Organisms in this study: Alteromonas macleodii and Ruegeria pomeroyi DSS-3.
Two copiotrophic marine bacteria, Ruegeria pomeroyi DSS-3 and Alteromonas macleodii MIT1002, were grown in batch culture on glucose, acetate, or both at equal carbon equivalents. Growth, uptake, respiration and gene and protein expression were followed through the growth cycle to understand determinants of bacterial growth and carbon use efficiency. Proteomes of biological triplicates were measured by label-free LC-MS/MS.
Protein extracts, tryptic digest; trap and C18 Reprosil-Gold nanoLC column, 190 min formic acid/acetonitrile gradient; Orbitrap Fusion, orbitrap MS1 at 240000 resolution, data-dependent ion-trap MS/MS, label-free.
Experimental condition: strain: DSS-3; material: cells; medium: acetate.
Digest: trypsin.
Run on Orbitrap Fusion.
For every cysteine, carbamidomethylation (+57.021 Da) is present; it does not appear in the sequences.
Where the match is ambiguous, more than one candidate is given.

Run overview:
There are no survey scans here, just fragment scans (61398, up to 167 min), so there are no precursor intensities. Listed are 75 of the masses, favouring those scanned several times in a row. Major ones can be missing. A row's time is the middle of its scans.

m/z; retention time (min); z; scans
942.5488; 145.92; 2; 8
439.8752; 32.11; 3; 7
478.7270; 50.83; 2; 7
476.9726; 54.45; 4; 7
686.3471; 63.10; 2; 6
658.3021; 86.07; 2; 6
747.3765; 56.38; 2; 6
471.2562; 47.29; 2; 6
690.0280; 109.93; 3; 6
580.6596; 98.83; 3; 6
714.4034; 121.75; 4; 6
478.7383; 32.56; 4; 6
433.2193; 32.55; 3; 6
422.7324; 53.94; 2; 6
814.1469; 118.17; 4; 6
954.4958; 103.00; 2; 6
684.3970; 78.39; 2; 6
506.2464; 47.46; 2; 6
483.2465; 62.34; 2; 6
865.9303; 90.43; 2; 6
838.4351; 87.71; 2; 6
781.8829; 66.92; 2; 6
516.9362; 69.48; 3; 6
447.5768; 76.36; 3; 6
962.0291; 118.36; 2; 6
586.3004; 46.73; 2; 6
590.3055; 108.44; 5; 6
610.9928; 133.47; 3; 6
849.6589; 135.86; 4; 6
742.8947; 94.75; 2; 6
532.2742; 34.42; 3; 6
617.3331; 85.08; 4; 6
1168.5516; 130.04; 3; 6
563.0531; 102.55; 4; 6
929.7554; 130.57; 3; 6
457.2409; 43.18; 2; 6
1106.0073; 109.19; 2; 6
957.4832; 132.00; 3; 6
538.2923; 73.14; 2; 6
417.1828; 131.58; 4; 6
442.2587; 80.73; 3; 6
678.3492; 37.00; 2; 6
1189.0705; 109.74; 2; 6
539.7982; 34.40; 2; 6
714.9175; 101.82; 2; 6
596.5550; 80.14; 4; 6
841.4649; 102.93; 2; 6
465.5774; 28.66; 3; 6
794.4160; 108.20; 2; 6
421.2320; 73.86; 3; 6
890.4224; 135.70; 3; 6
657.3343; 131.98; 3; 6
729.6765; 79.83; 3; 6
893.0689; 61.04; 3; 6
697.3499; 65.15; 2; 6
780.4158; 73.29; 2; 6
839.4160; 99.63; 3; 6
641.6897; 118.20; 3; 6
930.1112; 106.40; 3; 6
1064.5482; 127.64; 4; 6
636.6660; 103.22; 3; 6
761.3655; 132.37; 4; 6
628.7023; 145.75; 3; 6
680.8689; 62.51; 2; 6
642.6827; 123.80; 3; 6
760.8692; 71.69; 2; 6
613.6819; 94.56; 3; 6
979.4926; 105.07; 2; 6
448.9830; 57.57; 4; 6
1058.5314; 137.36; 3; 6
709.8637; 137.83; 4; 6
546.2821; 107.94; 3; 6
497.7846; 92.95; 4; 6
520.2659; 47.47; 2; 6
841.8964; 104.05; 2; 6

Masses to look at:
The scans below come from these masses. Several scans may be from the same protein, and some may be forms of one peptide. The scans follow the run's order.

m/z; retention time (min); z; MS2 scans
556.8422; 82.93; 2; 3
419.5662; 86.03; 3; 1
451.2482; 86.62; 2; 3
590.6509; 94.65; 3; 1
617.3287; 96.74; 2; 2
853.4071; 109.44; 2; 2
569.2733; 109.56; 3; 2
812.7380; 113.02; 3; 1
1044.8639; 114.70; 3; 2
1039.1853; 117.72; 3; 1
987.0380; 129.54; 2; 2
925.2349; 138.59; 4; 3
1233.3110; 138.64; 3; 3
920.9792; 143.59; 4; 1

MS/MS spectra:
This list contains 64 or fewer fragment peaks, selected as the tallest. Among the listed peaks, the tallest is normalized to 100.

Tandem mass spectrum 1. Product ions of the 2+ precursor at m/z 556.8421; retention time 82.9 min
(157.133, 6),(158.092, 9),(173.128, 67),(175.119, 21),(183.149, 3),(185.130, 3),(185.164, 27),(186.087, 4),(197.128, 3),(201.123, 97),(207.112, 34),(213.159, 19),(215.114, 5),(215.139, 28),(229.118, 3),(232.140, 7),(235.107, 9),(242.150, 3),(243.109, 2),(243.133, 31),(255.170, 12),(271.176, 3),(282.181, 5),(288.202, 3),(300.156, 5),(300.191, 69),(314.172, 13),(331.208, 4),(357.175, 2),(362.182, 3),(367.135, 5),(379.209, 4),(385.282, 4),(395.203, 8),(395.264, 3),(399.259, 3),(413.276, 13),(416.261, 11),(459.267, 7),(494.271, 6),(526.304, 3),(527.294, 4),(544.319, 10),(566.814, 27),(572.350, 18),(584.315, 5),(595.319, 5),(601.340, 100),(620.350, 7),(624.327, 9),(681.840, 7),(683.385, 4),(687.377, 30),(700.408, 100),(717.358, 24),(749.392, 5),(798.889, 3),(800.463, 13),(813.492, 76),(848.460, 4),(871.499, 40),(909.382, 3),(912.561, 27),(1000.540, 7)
Call: SLVIVGQGALR - 99%
Annotation: 700.408 [y7], 601.340 [y6], 201.123 [b2], 813.492 [y8], 300.191 [b3], 173.128 [a2], 912.561 [y9], 185.164 [internal-LV-CO], 175.119 [y1], 213.159 [internal-LV], 413.276 [b4], 416.261 [y4], 544.319 [y5], 158.092 [y1-NH3], 157.133 [internal-AL-CO], 282.181 [b3-H2O], 584.315 [y6-NH3], 385.282 [a4], 527.294 [y5-NH3], 186.087 [internal-GQ], 683.385 [y7-NH3], 271.176 [y2-NH3], 288.202 [y2], 395.264 [b4-H2O], 242.150 [internal-GAL], 185.130 [internal-AL], 243.109 [internal-GQG]
Further peaks fit a co-eluting peptide: AYADDQRVEGAIFGR, 3+, precursor 556.61. Ions: 232.140 [y2], 235.107 [b2], 379.209 [y3], 620.350 [y6], 749.392 [y7], 848.460 [y8]

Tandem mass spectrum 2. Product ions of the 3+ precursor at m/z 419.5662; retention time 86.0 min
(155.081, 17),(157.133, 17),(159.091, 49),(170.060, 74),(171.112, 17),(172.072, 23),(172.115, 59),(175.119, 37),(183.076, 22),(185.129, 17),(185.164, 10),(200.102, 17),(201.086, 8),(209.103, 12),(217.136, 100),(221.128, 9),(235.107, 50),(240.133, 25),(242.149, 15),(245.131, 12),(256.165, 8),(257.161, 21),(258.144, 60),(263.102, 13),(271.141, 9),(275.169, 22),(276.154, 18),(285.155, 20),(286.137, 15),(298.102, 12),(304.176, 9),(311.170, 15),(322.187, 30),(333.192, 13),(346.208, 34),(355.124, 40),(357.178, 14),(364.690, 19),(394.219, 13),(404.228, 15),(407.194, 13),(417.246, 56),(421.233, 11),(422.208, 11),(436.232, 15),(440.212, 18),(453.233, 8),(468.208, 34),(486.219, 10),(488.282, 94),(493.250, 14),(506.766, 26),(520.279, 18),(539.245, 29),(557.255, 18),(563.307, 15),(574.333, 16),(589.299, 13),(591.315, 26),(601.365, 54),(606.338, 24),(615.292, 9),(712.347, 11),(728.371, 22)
Call: EADGLAVLAAAQK - 99%
Annotation: 488.282 [y5], 258.144 [y2-NH3], 417.246 [y4], 601.365 [y6], 355.124 [b4-H2O], 346.208 [y3], 468.208 [b5-H2O], 539.245 [b6-H2O], 183.076 [b2-H2O], 275.169 [y2], 257.161 [y2-H2O], 557.255 [b6], 286.137 [internal-DGL], 242.149 [internal-GLA], 357.178 [internal-ADGL], 298.102 [b3-H2O], 486.219 [b5], 271.141 [internal-AAQ], 256.165 [internal-LAA], 201.086 [b2]
Further peaks fit a co-eluting peptide: MLGNLHALMEK, 3+, precursor 419.55. Ions: 245.131 [b2], 276.154 [y2], 407.194 [y3], 520.279 [y4], 591.315 [y5], 728.371 [y6]

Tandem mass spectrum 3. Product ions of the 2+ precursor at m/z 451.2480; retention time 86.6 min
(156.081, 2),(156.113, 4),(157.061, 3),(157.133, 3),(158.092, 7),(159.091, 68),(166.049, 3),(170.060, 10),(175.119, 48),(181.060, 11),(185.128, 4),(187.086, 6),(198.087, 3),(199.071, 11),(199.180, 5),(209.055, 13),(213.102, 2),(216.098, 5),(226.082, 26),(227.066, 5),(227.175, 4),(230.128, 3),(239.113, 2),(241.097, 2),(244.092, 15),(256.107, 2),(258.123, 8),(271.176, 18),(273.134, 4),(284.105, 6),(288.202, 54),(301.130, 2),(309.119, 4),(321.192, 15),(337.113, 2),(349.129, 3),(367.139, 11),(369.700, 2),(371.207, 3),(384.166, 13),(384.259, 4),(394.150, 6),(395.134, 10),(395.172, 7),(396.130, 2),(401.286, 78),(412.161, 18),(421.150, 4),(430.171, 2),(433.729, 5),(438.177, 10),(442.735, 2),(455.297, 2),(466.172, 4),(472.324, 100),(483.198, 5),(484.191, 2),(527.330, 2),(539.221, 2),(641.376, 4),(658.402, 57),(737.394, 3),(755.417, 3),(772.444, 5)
Call: ENWAILR - 99%
Annotation: 472.324 [y4], 401.286 [y3], 159.091 [imm(W)], 658.402 [y5], 288.202 [y2], 175.119 [y1], 226.082 [b2-H2O], 412.161 [b3-H2O], 271.176 [y2-NH3], 244.092 [b2], 321.192 [y5-NH3^2], 258.123 [internal-WA], 158.092 [y1-NH3], 772.444 [y6], 227.066 [b2-NH3], 199.180 [internal-IL-CO], 483.198 [b4-H2O], 216.098 [a2], 273.134 [internal-NW-CO], 641.376 [y5-NH3], 384.259 [y3-NH3], 185.128 [internal-AI], 227.175 [internal-IL], 755.417 [y6-NH3], 230.128 [internal-WA-CO], 157.133 [internal-AI-CO], 371.207 [internal-WAI], 455.297 [y4-NH3], 430.171 [b3], 442.735 [precursor-NH3^2], 301.130 [internal-NW]

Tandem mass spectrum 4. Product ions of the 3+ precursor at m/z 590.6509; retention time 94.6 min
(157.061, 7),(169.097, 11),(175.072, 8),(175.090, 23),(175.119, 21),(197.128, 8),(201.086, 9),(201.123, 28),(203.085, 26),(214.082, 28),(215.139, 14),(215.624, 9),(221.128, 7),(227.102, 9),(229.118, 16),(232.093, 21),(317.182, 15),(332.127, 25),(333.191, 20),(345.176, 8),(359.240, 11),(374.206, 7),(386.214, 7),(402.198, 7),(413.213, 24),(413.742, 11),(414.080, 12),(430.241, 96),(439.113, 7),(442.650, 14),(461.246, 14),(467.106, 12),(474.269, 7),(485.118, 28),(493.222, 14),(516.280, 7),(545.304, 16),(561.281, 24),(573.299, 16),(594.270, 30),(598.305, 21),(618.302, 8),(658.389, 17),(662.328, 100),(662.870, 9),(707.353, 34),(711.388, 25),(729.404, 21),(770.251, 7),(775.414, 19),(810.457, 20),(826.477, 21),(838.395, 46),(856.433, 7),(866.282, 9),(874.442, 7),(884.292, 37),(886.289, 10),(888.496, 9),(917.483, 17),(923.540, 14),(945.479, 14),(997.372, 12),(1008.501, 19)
Call: MAEISGSGLLVLHSAAGR at M+1 - 99%
Annotation: 203.085 [b2], 332.127 [b3], 711.388 [y7], 175.090 [a2], 598.305 [y6], 175.119 [y1], 810.457 [y8], 775.414 [y16-NH3^2], 923.540 [y9], 461.246 [y5], 662.870 [y14^2]

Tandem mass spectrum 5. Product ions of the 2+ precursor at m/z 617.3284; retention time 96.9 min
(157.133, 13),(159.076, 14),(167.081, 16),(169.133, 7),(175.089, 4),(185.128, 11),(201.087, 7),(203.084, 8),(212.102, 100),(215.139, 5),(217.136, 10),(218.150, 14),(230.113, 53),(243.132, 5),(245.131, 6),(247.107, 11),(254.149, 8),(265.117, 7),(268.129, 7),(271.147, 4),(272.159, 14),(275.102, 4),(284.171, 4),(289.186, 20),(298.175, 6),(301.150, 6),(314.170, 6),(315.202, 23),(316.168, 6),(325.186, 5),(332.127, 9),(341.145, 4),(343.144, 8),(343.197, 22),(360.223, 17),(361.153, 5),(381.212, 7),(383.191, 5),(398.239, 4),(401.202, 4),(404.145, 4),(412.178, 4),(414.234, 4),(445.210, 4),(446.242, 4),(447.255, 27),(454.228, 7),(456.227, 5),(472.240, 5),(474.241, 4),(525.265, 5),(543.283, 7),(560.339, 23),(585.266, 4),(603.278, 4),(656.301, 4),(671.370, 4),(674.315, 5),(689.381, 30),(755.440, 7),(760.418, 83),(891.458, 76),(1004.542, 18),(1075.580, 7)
Call: ASALMAELSAAAK - 99%
Annotation: 212.102 [b3-H2O], 760.418 [y8], 891.458 [y9], 230.113 [b3], 689.381 [y7], 447.255 [y5], 315.202 [a4], 560.339 [y6], 343.197 [b4], 289.186 [y3], 1004.542 [y10], 360.223 [y4], 159.076 [b2], 218.150 [y2], 272.159 [y3-NH3], 157.133 [internal-AL-CO], 185.128 [internal-AL], 217.136 [internal-LM-CO], 332.127 [internal-MAE], 203.084 [internal-MA], 1075.580 [y11], 201.087 [internal-AE], 245.131 [internal-LM], 301.150 [internal-SAAA], 316.168 [internal-ALM], 314.170 [internal-AEL], 456.227 [b5-H2O], 325.186 [b4-H2O], 215.139 [internal-EL-CO], 674.315 [b7], 243.132 [internal-EL], 446.242 [a5], 671.370 [y7-H2O], 474.241 [b5], 175.089 [internal-MA-CO], 445.210 [internal-LMAE], 656.301 [b7-H2O], 401.202 [internal-AELS]

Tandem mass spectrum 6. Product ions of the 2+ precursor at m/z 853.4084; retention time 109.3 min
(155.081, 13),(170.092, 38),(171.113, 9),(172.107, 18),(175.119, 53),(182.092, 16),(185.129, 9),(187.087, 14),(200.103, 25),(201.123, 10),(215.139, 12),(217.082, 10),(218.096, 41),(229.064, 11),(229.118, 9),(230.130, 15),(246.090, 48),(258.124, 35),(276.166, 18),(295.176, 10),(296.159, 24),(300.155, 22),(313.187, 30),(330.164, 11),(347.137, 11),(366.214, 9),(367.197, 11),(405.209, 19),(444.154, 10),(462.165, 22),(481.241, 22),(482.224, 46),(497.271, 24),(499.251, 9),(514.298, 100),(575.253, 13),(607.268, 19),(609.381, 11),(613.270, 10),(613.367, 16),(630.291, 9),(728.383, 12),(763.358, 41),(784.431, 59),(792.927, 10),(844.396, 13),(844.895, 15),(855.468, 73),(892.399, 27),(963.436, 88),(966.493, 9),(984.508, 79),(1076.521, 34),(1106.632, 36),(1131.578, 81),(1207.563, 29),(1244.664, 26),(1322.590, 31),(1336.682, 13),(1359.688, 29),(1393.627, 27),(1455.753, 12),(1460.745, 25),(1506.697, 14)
Call: QALADMIAEGVSDETR - 99%
Annotation: 963.436 [y9], 175.119 [y1], 482.224 [y9^2], 763.358 [y7], 1076.521 [y10], 1322.590 [y12], 313.187 [b3], 1207.563 [y11], 892.399 [y8], 1393.627 [y13], 200.103 [b2], 296.159 [b3-NH3], 481.241 [b5-H2O], 300.155 [internal-LAD], 405.209 [y3], 607.268 [y5], 276.166 [y2], 172.107 [a2], 182.092 [b2-H2O], 844.895 [precursor-NH3^2], 1506.697 [y14], 844.396 [precursor-H2O^2], 367.197 [b4-NH3], 295.176 [b3-H2O], 613.270 [b6-NH3], 630.291 [b6], 366.214 [b4-H2O], 499.251 [b5], 185.129 [internal-AL]

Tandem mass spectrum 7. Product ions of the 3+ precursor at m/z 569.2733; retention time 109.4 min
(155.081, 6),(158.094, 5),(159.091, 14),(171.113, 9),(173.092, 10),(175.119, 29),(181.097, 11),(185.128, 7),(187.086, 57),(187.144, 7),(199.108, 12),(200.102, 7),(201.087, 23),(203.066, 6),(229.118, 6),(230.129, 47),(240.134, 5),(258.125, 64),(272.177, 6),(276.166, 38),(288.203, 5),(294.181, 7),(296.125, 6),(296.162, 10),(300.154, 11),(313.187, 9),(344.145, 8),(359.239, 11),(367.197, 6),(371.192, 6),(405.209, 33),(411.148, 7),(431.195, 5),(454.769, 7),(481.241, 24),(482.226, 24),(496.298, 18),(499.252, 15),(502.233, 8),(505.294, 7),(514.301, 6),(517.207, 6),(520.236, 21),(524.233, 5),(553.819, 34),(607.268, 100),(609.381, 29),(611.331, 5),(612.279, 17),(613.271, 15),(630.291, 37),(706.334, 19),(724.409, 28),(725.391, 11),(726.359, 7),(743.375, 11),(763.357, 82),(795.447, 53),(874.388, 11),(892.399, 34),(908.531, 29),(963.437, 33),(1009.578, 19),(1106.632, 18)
The same neutral mass as scan 6, in a different charge state and at about the same time. The peaks in common include scan 6's y1, y2, y3, y5, y7, y8, y9 and y9^2.
Call: QALADMIAEGVSDETR - 99%
Annotation: 607.268 [y5], 763.357 [y7], 276.166 [y2], 630.291 [b6], 892.399 [y8], 405.209 [y3], 963.437 [y9], 175.119 [y1], 481.241 [b5-H2O], 482.226 [y9^2], 201.087 [internal-AE], 520.236 [y4], 706.334 [y6], 612.279 [b6-H2O], 499.252 [b5], 743.375 [b7], 300.154 [internal-LAD], 874.388 [y8-H2O], 296.162 [b3-NH3], 173.092 [internal-AE-CO], 313.187 [b3], 185.128 [internal-AL], 200.102 [b2], 203.066 [internal-SD], 367.197 [b4-NH3], 371.192 [internal-ALAD], 431.195 [internal-LADM], 158.094 [y1-NH3]
Further peaks fit a co-eluting peptide: AWIDDPTLADLHALR, 3+, precursor 569.63. Ions: 258.125 [b2], 288.203 [y2], 359.239 [y3], 496.298 [y4], 609.381 [y5], 724.409 [y6], 795.447 [y7], 908.531 [y8], 1009.578 [y9], 1106.632 [y10]

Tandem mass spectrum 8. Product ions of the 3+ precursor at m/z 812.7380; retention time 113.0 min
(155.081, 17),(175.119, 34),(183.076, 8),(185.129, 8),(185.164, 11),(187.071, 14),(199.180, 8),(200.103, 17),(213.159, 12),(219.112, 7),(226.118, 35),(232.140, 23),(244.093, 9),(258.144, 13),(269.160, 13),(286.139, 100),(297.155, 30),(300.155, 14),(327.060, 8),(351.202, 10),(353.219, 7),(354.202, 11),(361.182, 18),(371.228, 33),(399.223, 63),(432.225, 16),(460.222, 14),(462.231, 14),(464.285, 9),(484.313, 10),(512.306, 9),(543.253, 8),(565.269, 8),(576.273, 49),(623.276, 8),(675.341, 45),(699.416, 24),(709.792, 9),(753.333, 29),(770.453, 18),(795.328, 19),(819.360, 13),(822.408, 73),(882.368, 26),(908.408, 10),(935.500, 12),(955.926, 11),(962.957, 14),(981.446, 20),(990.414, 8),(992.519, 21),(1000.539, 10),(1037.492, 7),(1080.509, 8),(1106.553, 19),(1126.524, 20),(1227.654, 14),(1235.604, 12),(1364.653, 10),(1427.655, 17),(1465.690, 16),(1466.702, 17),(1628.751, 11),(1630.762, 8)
Call: ADVILPGAAYTEENGLFVNTEGR - 99%
Annotation: 286.139 [b3], 822.408 [y7], 399.223 [b4], 576.273 [y5], 675.341 [y6], 226.118 [internal-PGA], 175.119 [y1], 371.228 [a4], 297.155 [internal-PGAA], 232.140 [y2], 992.519 [y9], 1106.553 [y10], 361.182 [y3], 200.103 [internal-GAA], 155.081 [internal-PG], 1466.702 [y13 M+1], 1427.655 [b14-NH3], 432.225 [internal-NGLF], 1465.690 [y13], 462.231 [y4], 187.071 [b2], 460.222 [internal-PGAAY], 962.957 [y18^2], 258.144 [a3], 935.500 [y8], 213.159 [internal-VI], 1235.604 [y11], 1628.751 [y14], 185.164 [internal-VI-CO], 484.313 [a5], 1364.653 [y12], 512.306 [b5], 244.093 [internal-EN]

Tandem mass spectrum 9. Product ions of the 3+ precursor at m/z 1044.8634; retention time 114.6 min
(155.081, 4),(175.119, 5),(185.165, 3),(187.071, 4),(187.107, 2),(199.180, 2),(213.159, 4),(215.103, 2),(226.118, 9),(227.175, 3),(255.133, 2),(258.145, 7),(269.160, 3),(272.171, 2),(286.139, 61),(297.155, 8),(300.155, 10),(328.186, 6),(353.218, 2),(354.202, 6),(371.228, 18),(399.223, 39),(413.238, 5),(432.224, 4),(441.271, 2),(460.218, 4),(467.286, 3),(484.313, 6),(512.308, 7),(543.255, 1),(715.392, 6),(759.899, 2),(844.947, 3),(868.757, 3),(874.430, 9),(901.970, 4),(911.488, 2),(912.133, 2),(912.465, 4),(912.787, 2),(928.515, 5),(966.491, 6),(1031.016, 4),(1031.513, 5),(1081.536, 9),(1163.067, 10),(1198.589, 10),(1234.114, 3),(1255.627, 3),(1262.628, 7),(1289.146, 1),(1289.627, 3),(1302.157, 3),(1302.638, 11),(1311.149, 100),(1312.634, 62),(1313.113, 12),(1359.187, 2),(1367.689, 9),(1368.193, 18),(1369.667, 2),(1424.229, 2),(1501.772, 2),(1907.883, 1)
Against scan 8, the neutral mass is about 696.38 Da heavier. The peaks in common include that scan's b2, b3, b4, b5 and y1. Shifted by that mass, divided by the ion's charge: that scan's y2 to 928.515 (y8 here), y18^2 to 1311.149 (y24^2 here).
Call: ADVILPGAAYTEENGLFVNTEGRPQLAMR - 99%
Annotation: 1311.149 [y24^2], 1312.634 [b13-H2O], 286.139 [b3], 399.223 [b4], 371.228 [a4], 1368.193 [y25^2 M+1], 1302.638 [y24-NH3^2], 1163.067 [y20^2], 1198.589 [y21^2], 1081.536 [y19^2], 1367.689 [y25^2], 226.118 [internal-PQ], 297.155 [internal-PGAA], 1262.628 [y23^2], 258.145 [a3], 512.308 [b5], 715.392 [y6], 966.491 [y17^2], 484.313 [a5], 328.186 [internal-DVI], 1031.513 [y18^2 M+1], 175.119 [y1], 928.515 [y8], 432.224 [internal-NGLF], 901.970 [y16^2], 155.081 [internal-PG], 213.159 [internal-VI], 460.218 [internal-PGAAY], 1031.016 [y18^2], 187.071 [b2], 185.165 [internal-VI-CO], 1234.114 [y22^2], 227.175 [internal-IL], 844.947 [y15^2], 1255.627 [y11-NH3], 199.180 [internal-IL-CO], 441.271 [internal-DVIL], 215.103 [internal-DV], 1424.229 [y26^2], 187.107 [internal-DV-CO], 1501.772 [y13-NH3], 911.488 [y8-NH3], 759.899 [y13^2]

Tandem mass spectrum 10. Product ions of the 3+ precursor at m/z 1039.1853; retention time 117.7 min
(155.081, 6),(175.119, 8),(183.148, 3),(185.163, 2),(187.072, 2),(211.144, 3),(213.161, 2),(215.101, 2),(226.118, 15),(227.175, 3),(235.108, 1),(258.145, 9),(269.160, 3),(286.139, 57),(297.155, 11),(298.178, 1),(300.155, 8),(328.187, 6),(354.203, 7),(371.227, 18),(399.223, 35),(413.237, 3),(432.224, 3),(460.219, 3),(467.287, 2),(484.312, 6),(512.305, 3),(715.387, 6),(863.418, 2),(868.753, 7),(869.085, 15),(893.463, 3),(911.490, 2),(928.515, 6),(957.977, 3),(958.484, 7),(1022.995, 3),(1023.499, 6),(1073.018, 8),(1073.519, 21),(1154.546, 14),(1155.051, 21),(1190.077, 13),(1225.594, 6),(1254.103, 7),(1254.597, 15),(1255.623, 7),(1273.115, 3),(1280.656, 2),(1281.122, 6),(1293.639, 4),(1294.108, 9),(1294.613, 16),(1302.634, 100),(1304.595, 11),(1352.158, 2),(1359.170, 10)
Call: ADVILPGAAYTEENGLFVN[-17.0265]TEGRPQLAMR - 35%; ADVILPGAAYTEEN[-17.0265]GLFVNTEGRPQLAMR - 35%
Annotation (first sequence): 1302.634 [y24^2], 286.139 [b3], 399.223 [b4], 1155.051 [y20^2 M+1], 371.227 [a4], 1294.613 [y24-NH3^2 M+1], 226.118 [internal-PQ], 1254.597 [y23^2 M+1], 1154.546 [y20^2], 1190.077 [y21^2], 297.155 [internal-PGAA], 1359.170 [y25^2], 1294.108 [y24-NH3^2], 258.145 [a3], 175.119 [y1], 1073.018 [y19^2], 1255.623 [y11], 1254.103 [y23^2], 958.484 [y17^2 M+1], 715.387 [y6], 484.312 [a5], 928.515 [y8], 155.081 [internal-PG], 1225.594 [y22^2], 328.187 [internal-DVI], 1293.639 [y24-H2O^2], 183.148 [internal-LP-CO], 211.144 [internal-LP], 512.305 [b5], 957.977 [y17^2], 460.219 [internal-PGAAY], 893.463 [y16^2], 432.224 [internal-NGLF], 227.175 [internal-IL], 911.490 [y8-NH3], 213.161 [internal-VI], 187.072 [b2], 185.163 [internal-VI-CO], 215.101 [internal-DV], 235.108 [internal-AY]

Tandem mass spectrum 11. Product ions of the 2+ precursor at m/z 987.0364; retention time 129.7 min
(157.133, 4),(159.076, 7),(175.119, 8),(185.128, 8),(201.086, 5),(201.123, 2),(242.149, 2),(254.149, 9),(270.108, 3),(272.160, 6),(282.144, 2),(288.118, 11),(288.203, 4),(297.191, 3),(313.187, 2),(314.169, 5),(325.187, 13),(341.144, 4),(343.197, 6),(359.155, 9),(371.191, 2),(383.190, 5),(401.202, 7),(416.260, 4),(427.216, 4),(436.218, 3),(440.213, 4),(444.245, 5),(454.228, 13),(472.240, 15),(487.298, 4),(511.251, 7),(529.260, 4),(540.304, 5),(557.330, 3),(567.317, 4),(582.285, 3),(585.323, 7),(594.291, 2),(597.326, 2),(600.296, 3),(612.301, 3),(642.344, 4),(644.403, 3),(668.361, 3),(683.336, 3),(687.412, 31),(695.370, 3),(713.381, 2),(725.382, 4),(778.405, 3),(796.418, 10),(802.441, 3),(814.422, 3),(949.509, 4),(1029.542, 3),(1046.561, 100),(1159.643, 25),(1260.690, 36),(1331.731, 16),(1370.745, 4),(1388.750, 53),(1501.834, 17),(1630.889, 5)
Call: ALSAELGATLPFDSLAQLR - 99%
Annotation: 1046.561 [y9], 1388.750 [y13], 1260.690 [y11], 687.412 [y6], 1159.643 [y10], 1501.834 [y14], 1331.731 [y12], 472.240 [b5], 454.228 [b5-H2O], 325.187 [b4-H2O], 288.118 [internal-SAE], 796.418 [b9-H2O], 254.149 [b3-H2O], 185.128 [b2], 175.119 [y1], 401.202 [internal-LSAE], 585.323 [b6], 159.076 [internal-SA], 343.197 [b4], 272.160 [b3], 1630.889 [y15], 444.245 [a5], 314.169 [internal-AEL], 201.086 [internal-AE], 157.133 [a2], 1370.745 [y13-H2O], 642.344 [b7], 487.298 [y4], 567.317 [b6-H2O], 288.203 [y2], 949.509 [y8], 416.260 [y3], 1029.542 [y9-NH3], 557.330 [a6], 814.422 [b9], 802.441 [y7], 695.370 [b8-H2O], 270.108 [internal-SAE-H2O], 713.381 [b8], 242.149 [internal-QL], 313.187 [internal-LAQ], 371.191 [internal-AELG], 201.123 [internal-LS]

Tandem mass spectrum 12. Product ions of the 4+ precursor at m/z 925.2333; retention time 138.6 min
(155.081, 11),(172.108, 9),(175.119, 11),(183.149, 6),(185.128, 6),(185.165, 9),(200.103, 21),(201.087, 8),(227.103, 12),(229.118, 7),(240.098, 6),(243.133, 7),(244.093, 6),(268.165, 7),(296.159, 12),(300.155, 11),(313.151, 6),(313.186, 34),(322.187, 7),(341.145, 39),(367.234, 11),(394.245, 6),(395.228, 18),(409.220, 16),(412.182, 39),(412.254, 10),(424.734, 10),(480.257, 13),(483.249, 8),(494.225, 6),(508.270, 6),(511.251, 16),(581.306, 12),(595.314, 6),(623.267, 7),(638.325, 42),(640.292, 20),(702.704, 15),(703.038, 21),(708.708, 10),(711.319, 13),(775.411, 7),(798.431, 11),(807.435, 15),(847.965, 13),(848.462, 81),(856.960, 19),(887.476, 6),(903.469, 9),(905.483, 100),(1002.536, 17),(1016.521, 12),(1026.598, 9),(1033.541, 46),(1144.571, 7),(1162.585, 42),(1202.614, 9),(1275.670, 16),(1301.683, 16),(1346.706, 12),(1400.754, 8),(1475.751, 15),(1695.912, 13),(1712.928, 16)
Call: QALVAEVPHLAQIDQVPENAVEALEQGPLGTASFR - 99%
Annotation: 905.483 [y9], 848.462 [y8], 1033.541 [y10], 1162.585 [y11], 638.325 [y6], 341.145 [internal-PEN], 412.182 [internal-PENA], 313.186 [b3], 200.103 [b2], 640.292 [internal-PENAVE], 395.228 [b4-NH3], 1712.928 [b16], 511.251 [internal-PENAV], 1275.670 [y12], 409.220 [y3], 807.435 [b15^2], 1475.751 [y14], 480.257 [y4], 847.965 [b16-H2O^2], 1695.912 [b16-NH3], 1346.706 [y13], 296.159 [b3-NH3], 1016.521 [y10-NH3], 581.306 [y5], 227.103 [internal-PE], 175.119 [y1], 155.081 [internal-GP], 300.155 [internal-VAE], 798.431 [b15-H2O^2], 424.734 [y8^2], 412.254 [b4], 172.108 [a2], 201.087 [internal-AE], 322.187 [y2], 243.133 [internal-LE], 268.165 [internal-GPL], 1144.571 [y11-H2O], 229.118 [internal-EV], 508.270 [y10-H2O^2], 244.093 [internal-DQ], 595.314 [b6-NH3], 394.245 [b4-H2O], 185.128 [internal-AL], 887.476 [y9-H2O]

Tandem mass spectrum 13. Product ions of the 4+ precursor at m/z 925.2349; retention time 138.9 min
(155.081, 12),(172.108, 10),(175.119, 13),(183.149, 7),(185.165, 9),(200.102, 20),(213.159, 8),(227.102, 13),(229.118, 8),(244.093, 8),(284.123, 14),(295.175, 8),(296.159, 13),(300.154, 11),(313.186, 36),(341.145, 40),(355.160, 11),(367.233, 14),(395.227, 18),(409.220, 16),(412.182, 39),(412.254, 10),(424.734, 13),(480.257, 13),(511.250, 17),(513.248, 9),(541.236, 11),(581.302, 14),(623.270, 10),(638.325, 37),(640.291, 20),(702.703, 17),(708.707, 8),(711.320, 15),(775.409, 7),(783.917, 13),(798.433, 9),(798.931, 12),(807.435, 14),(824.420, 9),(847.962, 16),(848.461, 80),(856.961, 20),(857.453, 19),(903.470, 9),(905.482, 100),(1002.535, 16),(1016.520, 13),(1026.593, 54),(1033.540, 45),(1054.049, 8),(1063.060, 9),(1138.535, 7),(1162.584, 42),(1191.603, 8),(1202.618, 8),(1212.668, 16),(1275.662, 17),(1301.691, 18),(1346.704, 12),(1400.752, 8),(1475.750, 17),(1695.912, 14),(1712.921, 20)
The same precursor as scan 12 and at about the same time. Recurring here: that scan's y8, y8^2, y9, y10, y11, y12, y13 and y14.
Call: QALVAEVPHLAQIDQVPENAVEALEQGPLGTASFR - 99%
Annotation: 905.482 [y9], 848.461 [y8], 1033.540 [y10], 1162.584 [y11], 341.145 [internal-PEN], 412.182 [internal-PENA], 638.325 [y6], 313.186 [b3], 856.961 [b16^2], 200.102 [b2], 1712.921 [b16], 640.291 [internal-PENAVE], 395.227 [b4-NH3], 1275.662 [y12], 511.250 [internal-PENAV], 1475.750 [y14], 847.962 [b16-H2O^2], 409.220 [y3], 1695.912 [b16-NH3], 581.302 [y5], 807.435 [b15^2], 480.257 [y4], 175.119 [y1], 296.159 [b3-NH3], 1016.520 [y10-NH3], 424.734 [y8^2], 227.102 [internal-PE], 1346.704 [y13], 155.081 [internal-GP], 798.931 [b15-H2O^2 M+1], 300.154 [internal-VAE], 172.108 [a2], 412.254 [b4], 185.165 [internal-LV-CO], 798.433 [b15-H2O^2], 1054.049 [b20-NH3^2], 229.118 [internal-EV], 213.159 [internal-LV], 244.093 [internal-DQ], 295.175 [b3-H2O]

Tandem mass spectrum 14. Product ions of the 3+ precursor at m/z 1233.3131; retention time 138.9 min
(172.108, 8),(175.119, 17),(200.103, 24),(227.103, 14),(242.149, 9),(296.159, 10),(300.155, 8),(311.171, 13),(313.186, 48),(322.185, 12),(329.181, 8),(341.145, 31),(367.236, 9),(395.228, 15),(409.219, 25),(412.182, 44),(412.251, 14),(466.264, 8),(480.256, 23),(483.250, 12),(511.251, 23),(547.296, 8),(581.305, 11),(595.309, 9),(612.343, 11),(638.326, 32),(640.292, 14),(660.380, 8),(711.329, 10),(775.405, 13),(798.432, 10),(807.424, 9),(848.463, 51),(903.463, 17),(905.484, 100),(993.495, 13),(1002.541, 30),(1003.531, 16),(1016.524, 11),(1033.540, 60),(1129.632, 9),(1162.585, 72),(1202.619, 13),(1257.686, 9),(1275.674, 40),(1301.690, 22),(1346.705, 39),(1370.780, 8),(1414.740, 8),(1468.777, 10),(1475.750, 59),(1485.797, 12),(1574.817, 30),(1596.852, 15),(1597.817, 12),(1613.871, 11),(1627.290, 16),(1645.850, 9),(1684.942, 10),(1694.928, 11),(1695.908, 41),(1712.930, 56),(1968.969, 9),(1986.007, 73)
Same neutral mass as scan 13, at another charge and at about the same time. Shared peaks include that scan's y6, y8, y9, y10, y11, y12, y13 and y14.
Call: QALVAEVPHLAQIDQVPENAVEALEQGPLGTASFR - 99%
Annotation: 905.484 [y9], 1986.007 [y19], 1162.585 [y11], 1033.540 [y10], 1475.750 [y14], 1712.930 [b16], 848.463 [y8], 313.186 [b3], 412.182 [internal-PENA], 1695.908 [b16-NH3], 1275.674 [y12], 1346.705 [y13], 638.326 [y6], 341.145 [internal-PEN], 1574.817 [y15], 409.219 [y3], 200.103 [b2], 480.256 [y4], 511.251 [internal-PENAV], 175.119 [y1], 1596.852 [b15-NH3], 395.228 [b4-NH3], 412.251 [b4], 640.292 [internal-PENAVE], 227.103 [internal-PE], 993.495 [y19^2], 1485.797 [b14], 322.185 [y2], 612.343 [b6], 1613.871 [b15], 1694.928 [b16-H2O], 581.305 [y5], 1016.524 [y10-NH3], 296.159 [b3-NH3], 1468.777 [b14-NH3], 798.432 [b15-H2O^2], 1684.942 [a16], 1129.632 [b11], 595.309 [b6-NH3], 1968.969 [y19-NH3], 1257.686 [b12], 242.149 [internal-QI], 1645.850 [y16], 172.108 [a2], 466.264 [b5-NH3], 547.296 [internal-PHLAQ], 660.380 [internal-PHLAQI], 1370.780 [b13], 300.155 [internal-VAE]

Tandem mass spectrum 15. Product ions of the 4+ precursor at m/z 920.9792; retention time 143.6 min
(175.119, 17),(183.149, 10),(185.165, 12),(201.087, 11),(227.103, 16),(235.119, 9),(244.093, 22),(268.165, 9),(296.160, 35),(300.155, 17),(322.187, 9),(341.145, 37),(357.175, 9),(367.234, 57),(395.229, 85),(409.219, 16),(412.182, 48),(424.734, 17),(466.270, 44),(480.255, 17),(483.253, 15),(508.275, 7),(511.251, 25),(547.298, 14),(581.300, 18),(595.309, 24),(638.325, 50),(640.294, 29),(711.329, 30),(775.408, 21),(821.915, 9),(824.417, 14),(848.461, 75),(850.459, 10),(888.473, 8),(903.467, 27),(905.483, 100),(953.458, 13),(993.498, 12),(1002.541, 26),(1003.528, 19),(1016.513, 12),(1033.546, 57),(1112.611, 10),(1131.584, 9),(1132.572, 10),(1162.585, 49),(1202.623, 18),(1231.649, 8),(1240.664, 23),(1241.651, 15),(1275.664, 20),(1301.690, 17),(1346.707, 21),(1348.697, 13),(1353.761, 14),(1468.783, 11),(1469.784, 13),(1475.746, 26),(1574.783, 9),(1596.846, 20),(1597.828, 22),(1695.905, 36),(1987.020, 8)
Against scan 12, the neutral mass is about 17.02 Da lighter. The peaks in common include scan 12's y8, y8^2, y9, y10, y11, y12, y13 and y14. Shifted by that mass: that scan's b4 to 395.229, b16 to 1695.905.
Call: [-17.0265]-QALVAEVPHLAQIDQVPENAVEALEQGPLGTASFR - 99%
Annotation: 905.483 [y9], 395.229 [b4], 848.461 [y8], 367.234 [a4], 1033.546 [y10], 638.325 [y6], 1162.585 [y11], 412.182 [internal-PENA], 466.270 [b5], 341.145 [internal-PEN], 1695.905 [b16], 296.160 [b3], 640.294 [internal-PENAVE], 1475.746 [y14], 511.251 [internal-PENAV], 595.309 [b6], 1240.664 [b12], 244.093 [internal-DQ], 1346.707 [y13], 1596.846 [b15], 1275.664 [y12], 581.300 [y5], 300.155 [internal-VAE], 480.255 [y4], 424.734 [y8^2], 175.119 [y1], 409.219 [y3], 227.103 [internal-PE], 1353.761 [b13], 547.298 [internal-PHLAQ], 1469.784 [b14 M+1], 1016.513 [y10-NH3], 993.498 [y19^2], 201.087 [internal-AE], 1468.783 [b14], 1112.611 [b11], 322.187 [y2], 235.119 [internal-PH], 268.165 [a3], 357.175 [internal-QID]

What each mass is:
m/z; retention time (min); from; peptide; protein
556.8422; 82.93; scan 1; SLVIVGQGALR; nuoG
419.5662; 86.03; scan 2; EADGLAVLAAAQK; nuoG
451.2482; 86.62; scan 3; ENWAILR; nuoG
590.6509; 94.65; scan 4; MAEISGSGLLVLHSAAGR at M+1; nuoG
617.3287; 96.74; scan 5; ASALMAELSAAAK; nuoG
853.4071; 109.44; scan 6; QALADMIAEGVSDETR; nuoG
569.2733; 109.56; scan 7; QALADMIAEGVSDETR; nuoG
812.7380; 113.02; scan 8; ADVILPGAAYTEENGLFVNTEGR; nuoG
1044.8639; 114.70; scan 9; ADVILPGAAYTEENGLFVNTEGRPQLAMR; nuoG
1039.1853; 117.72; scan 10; ADVILPGAAYTEENGLFVN[-17.0265]TEGRPQLAMR (only a guess); nuoG, if the peptide is right
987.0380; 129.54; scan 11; ALSAELGATLPFDSLAQLR; nuoG
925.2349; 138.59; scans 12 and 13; QALVAEVPHLAQIDQVPENAVEALEQGPLGTASFR; nuoG
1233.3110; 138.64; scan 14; QALVAEVPHLAQIDQVPENAVEALEQGPLGTASFR; nuoG
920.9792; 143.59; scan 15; [-17.0265]-QALVAEVPHLAQIDQVPENAVEALEQGPLGTASFR; nuoG

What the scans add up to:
- Scans 1, 2, 3, 4, 5, 6, 7, 8, 9, 11, 12, 13, 14 and 15: 10 peptides of NADH-quinone oxidoreductase (nuoG, Q5LPS5). These scans cover residues 424-439, 444-485, 539-567, 577-637 and 652-664 of its 674 residues. Scan 10 may belong here too.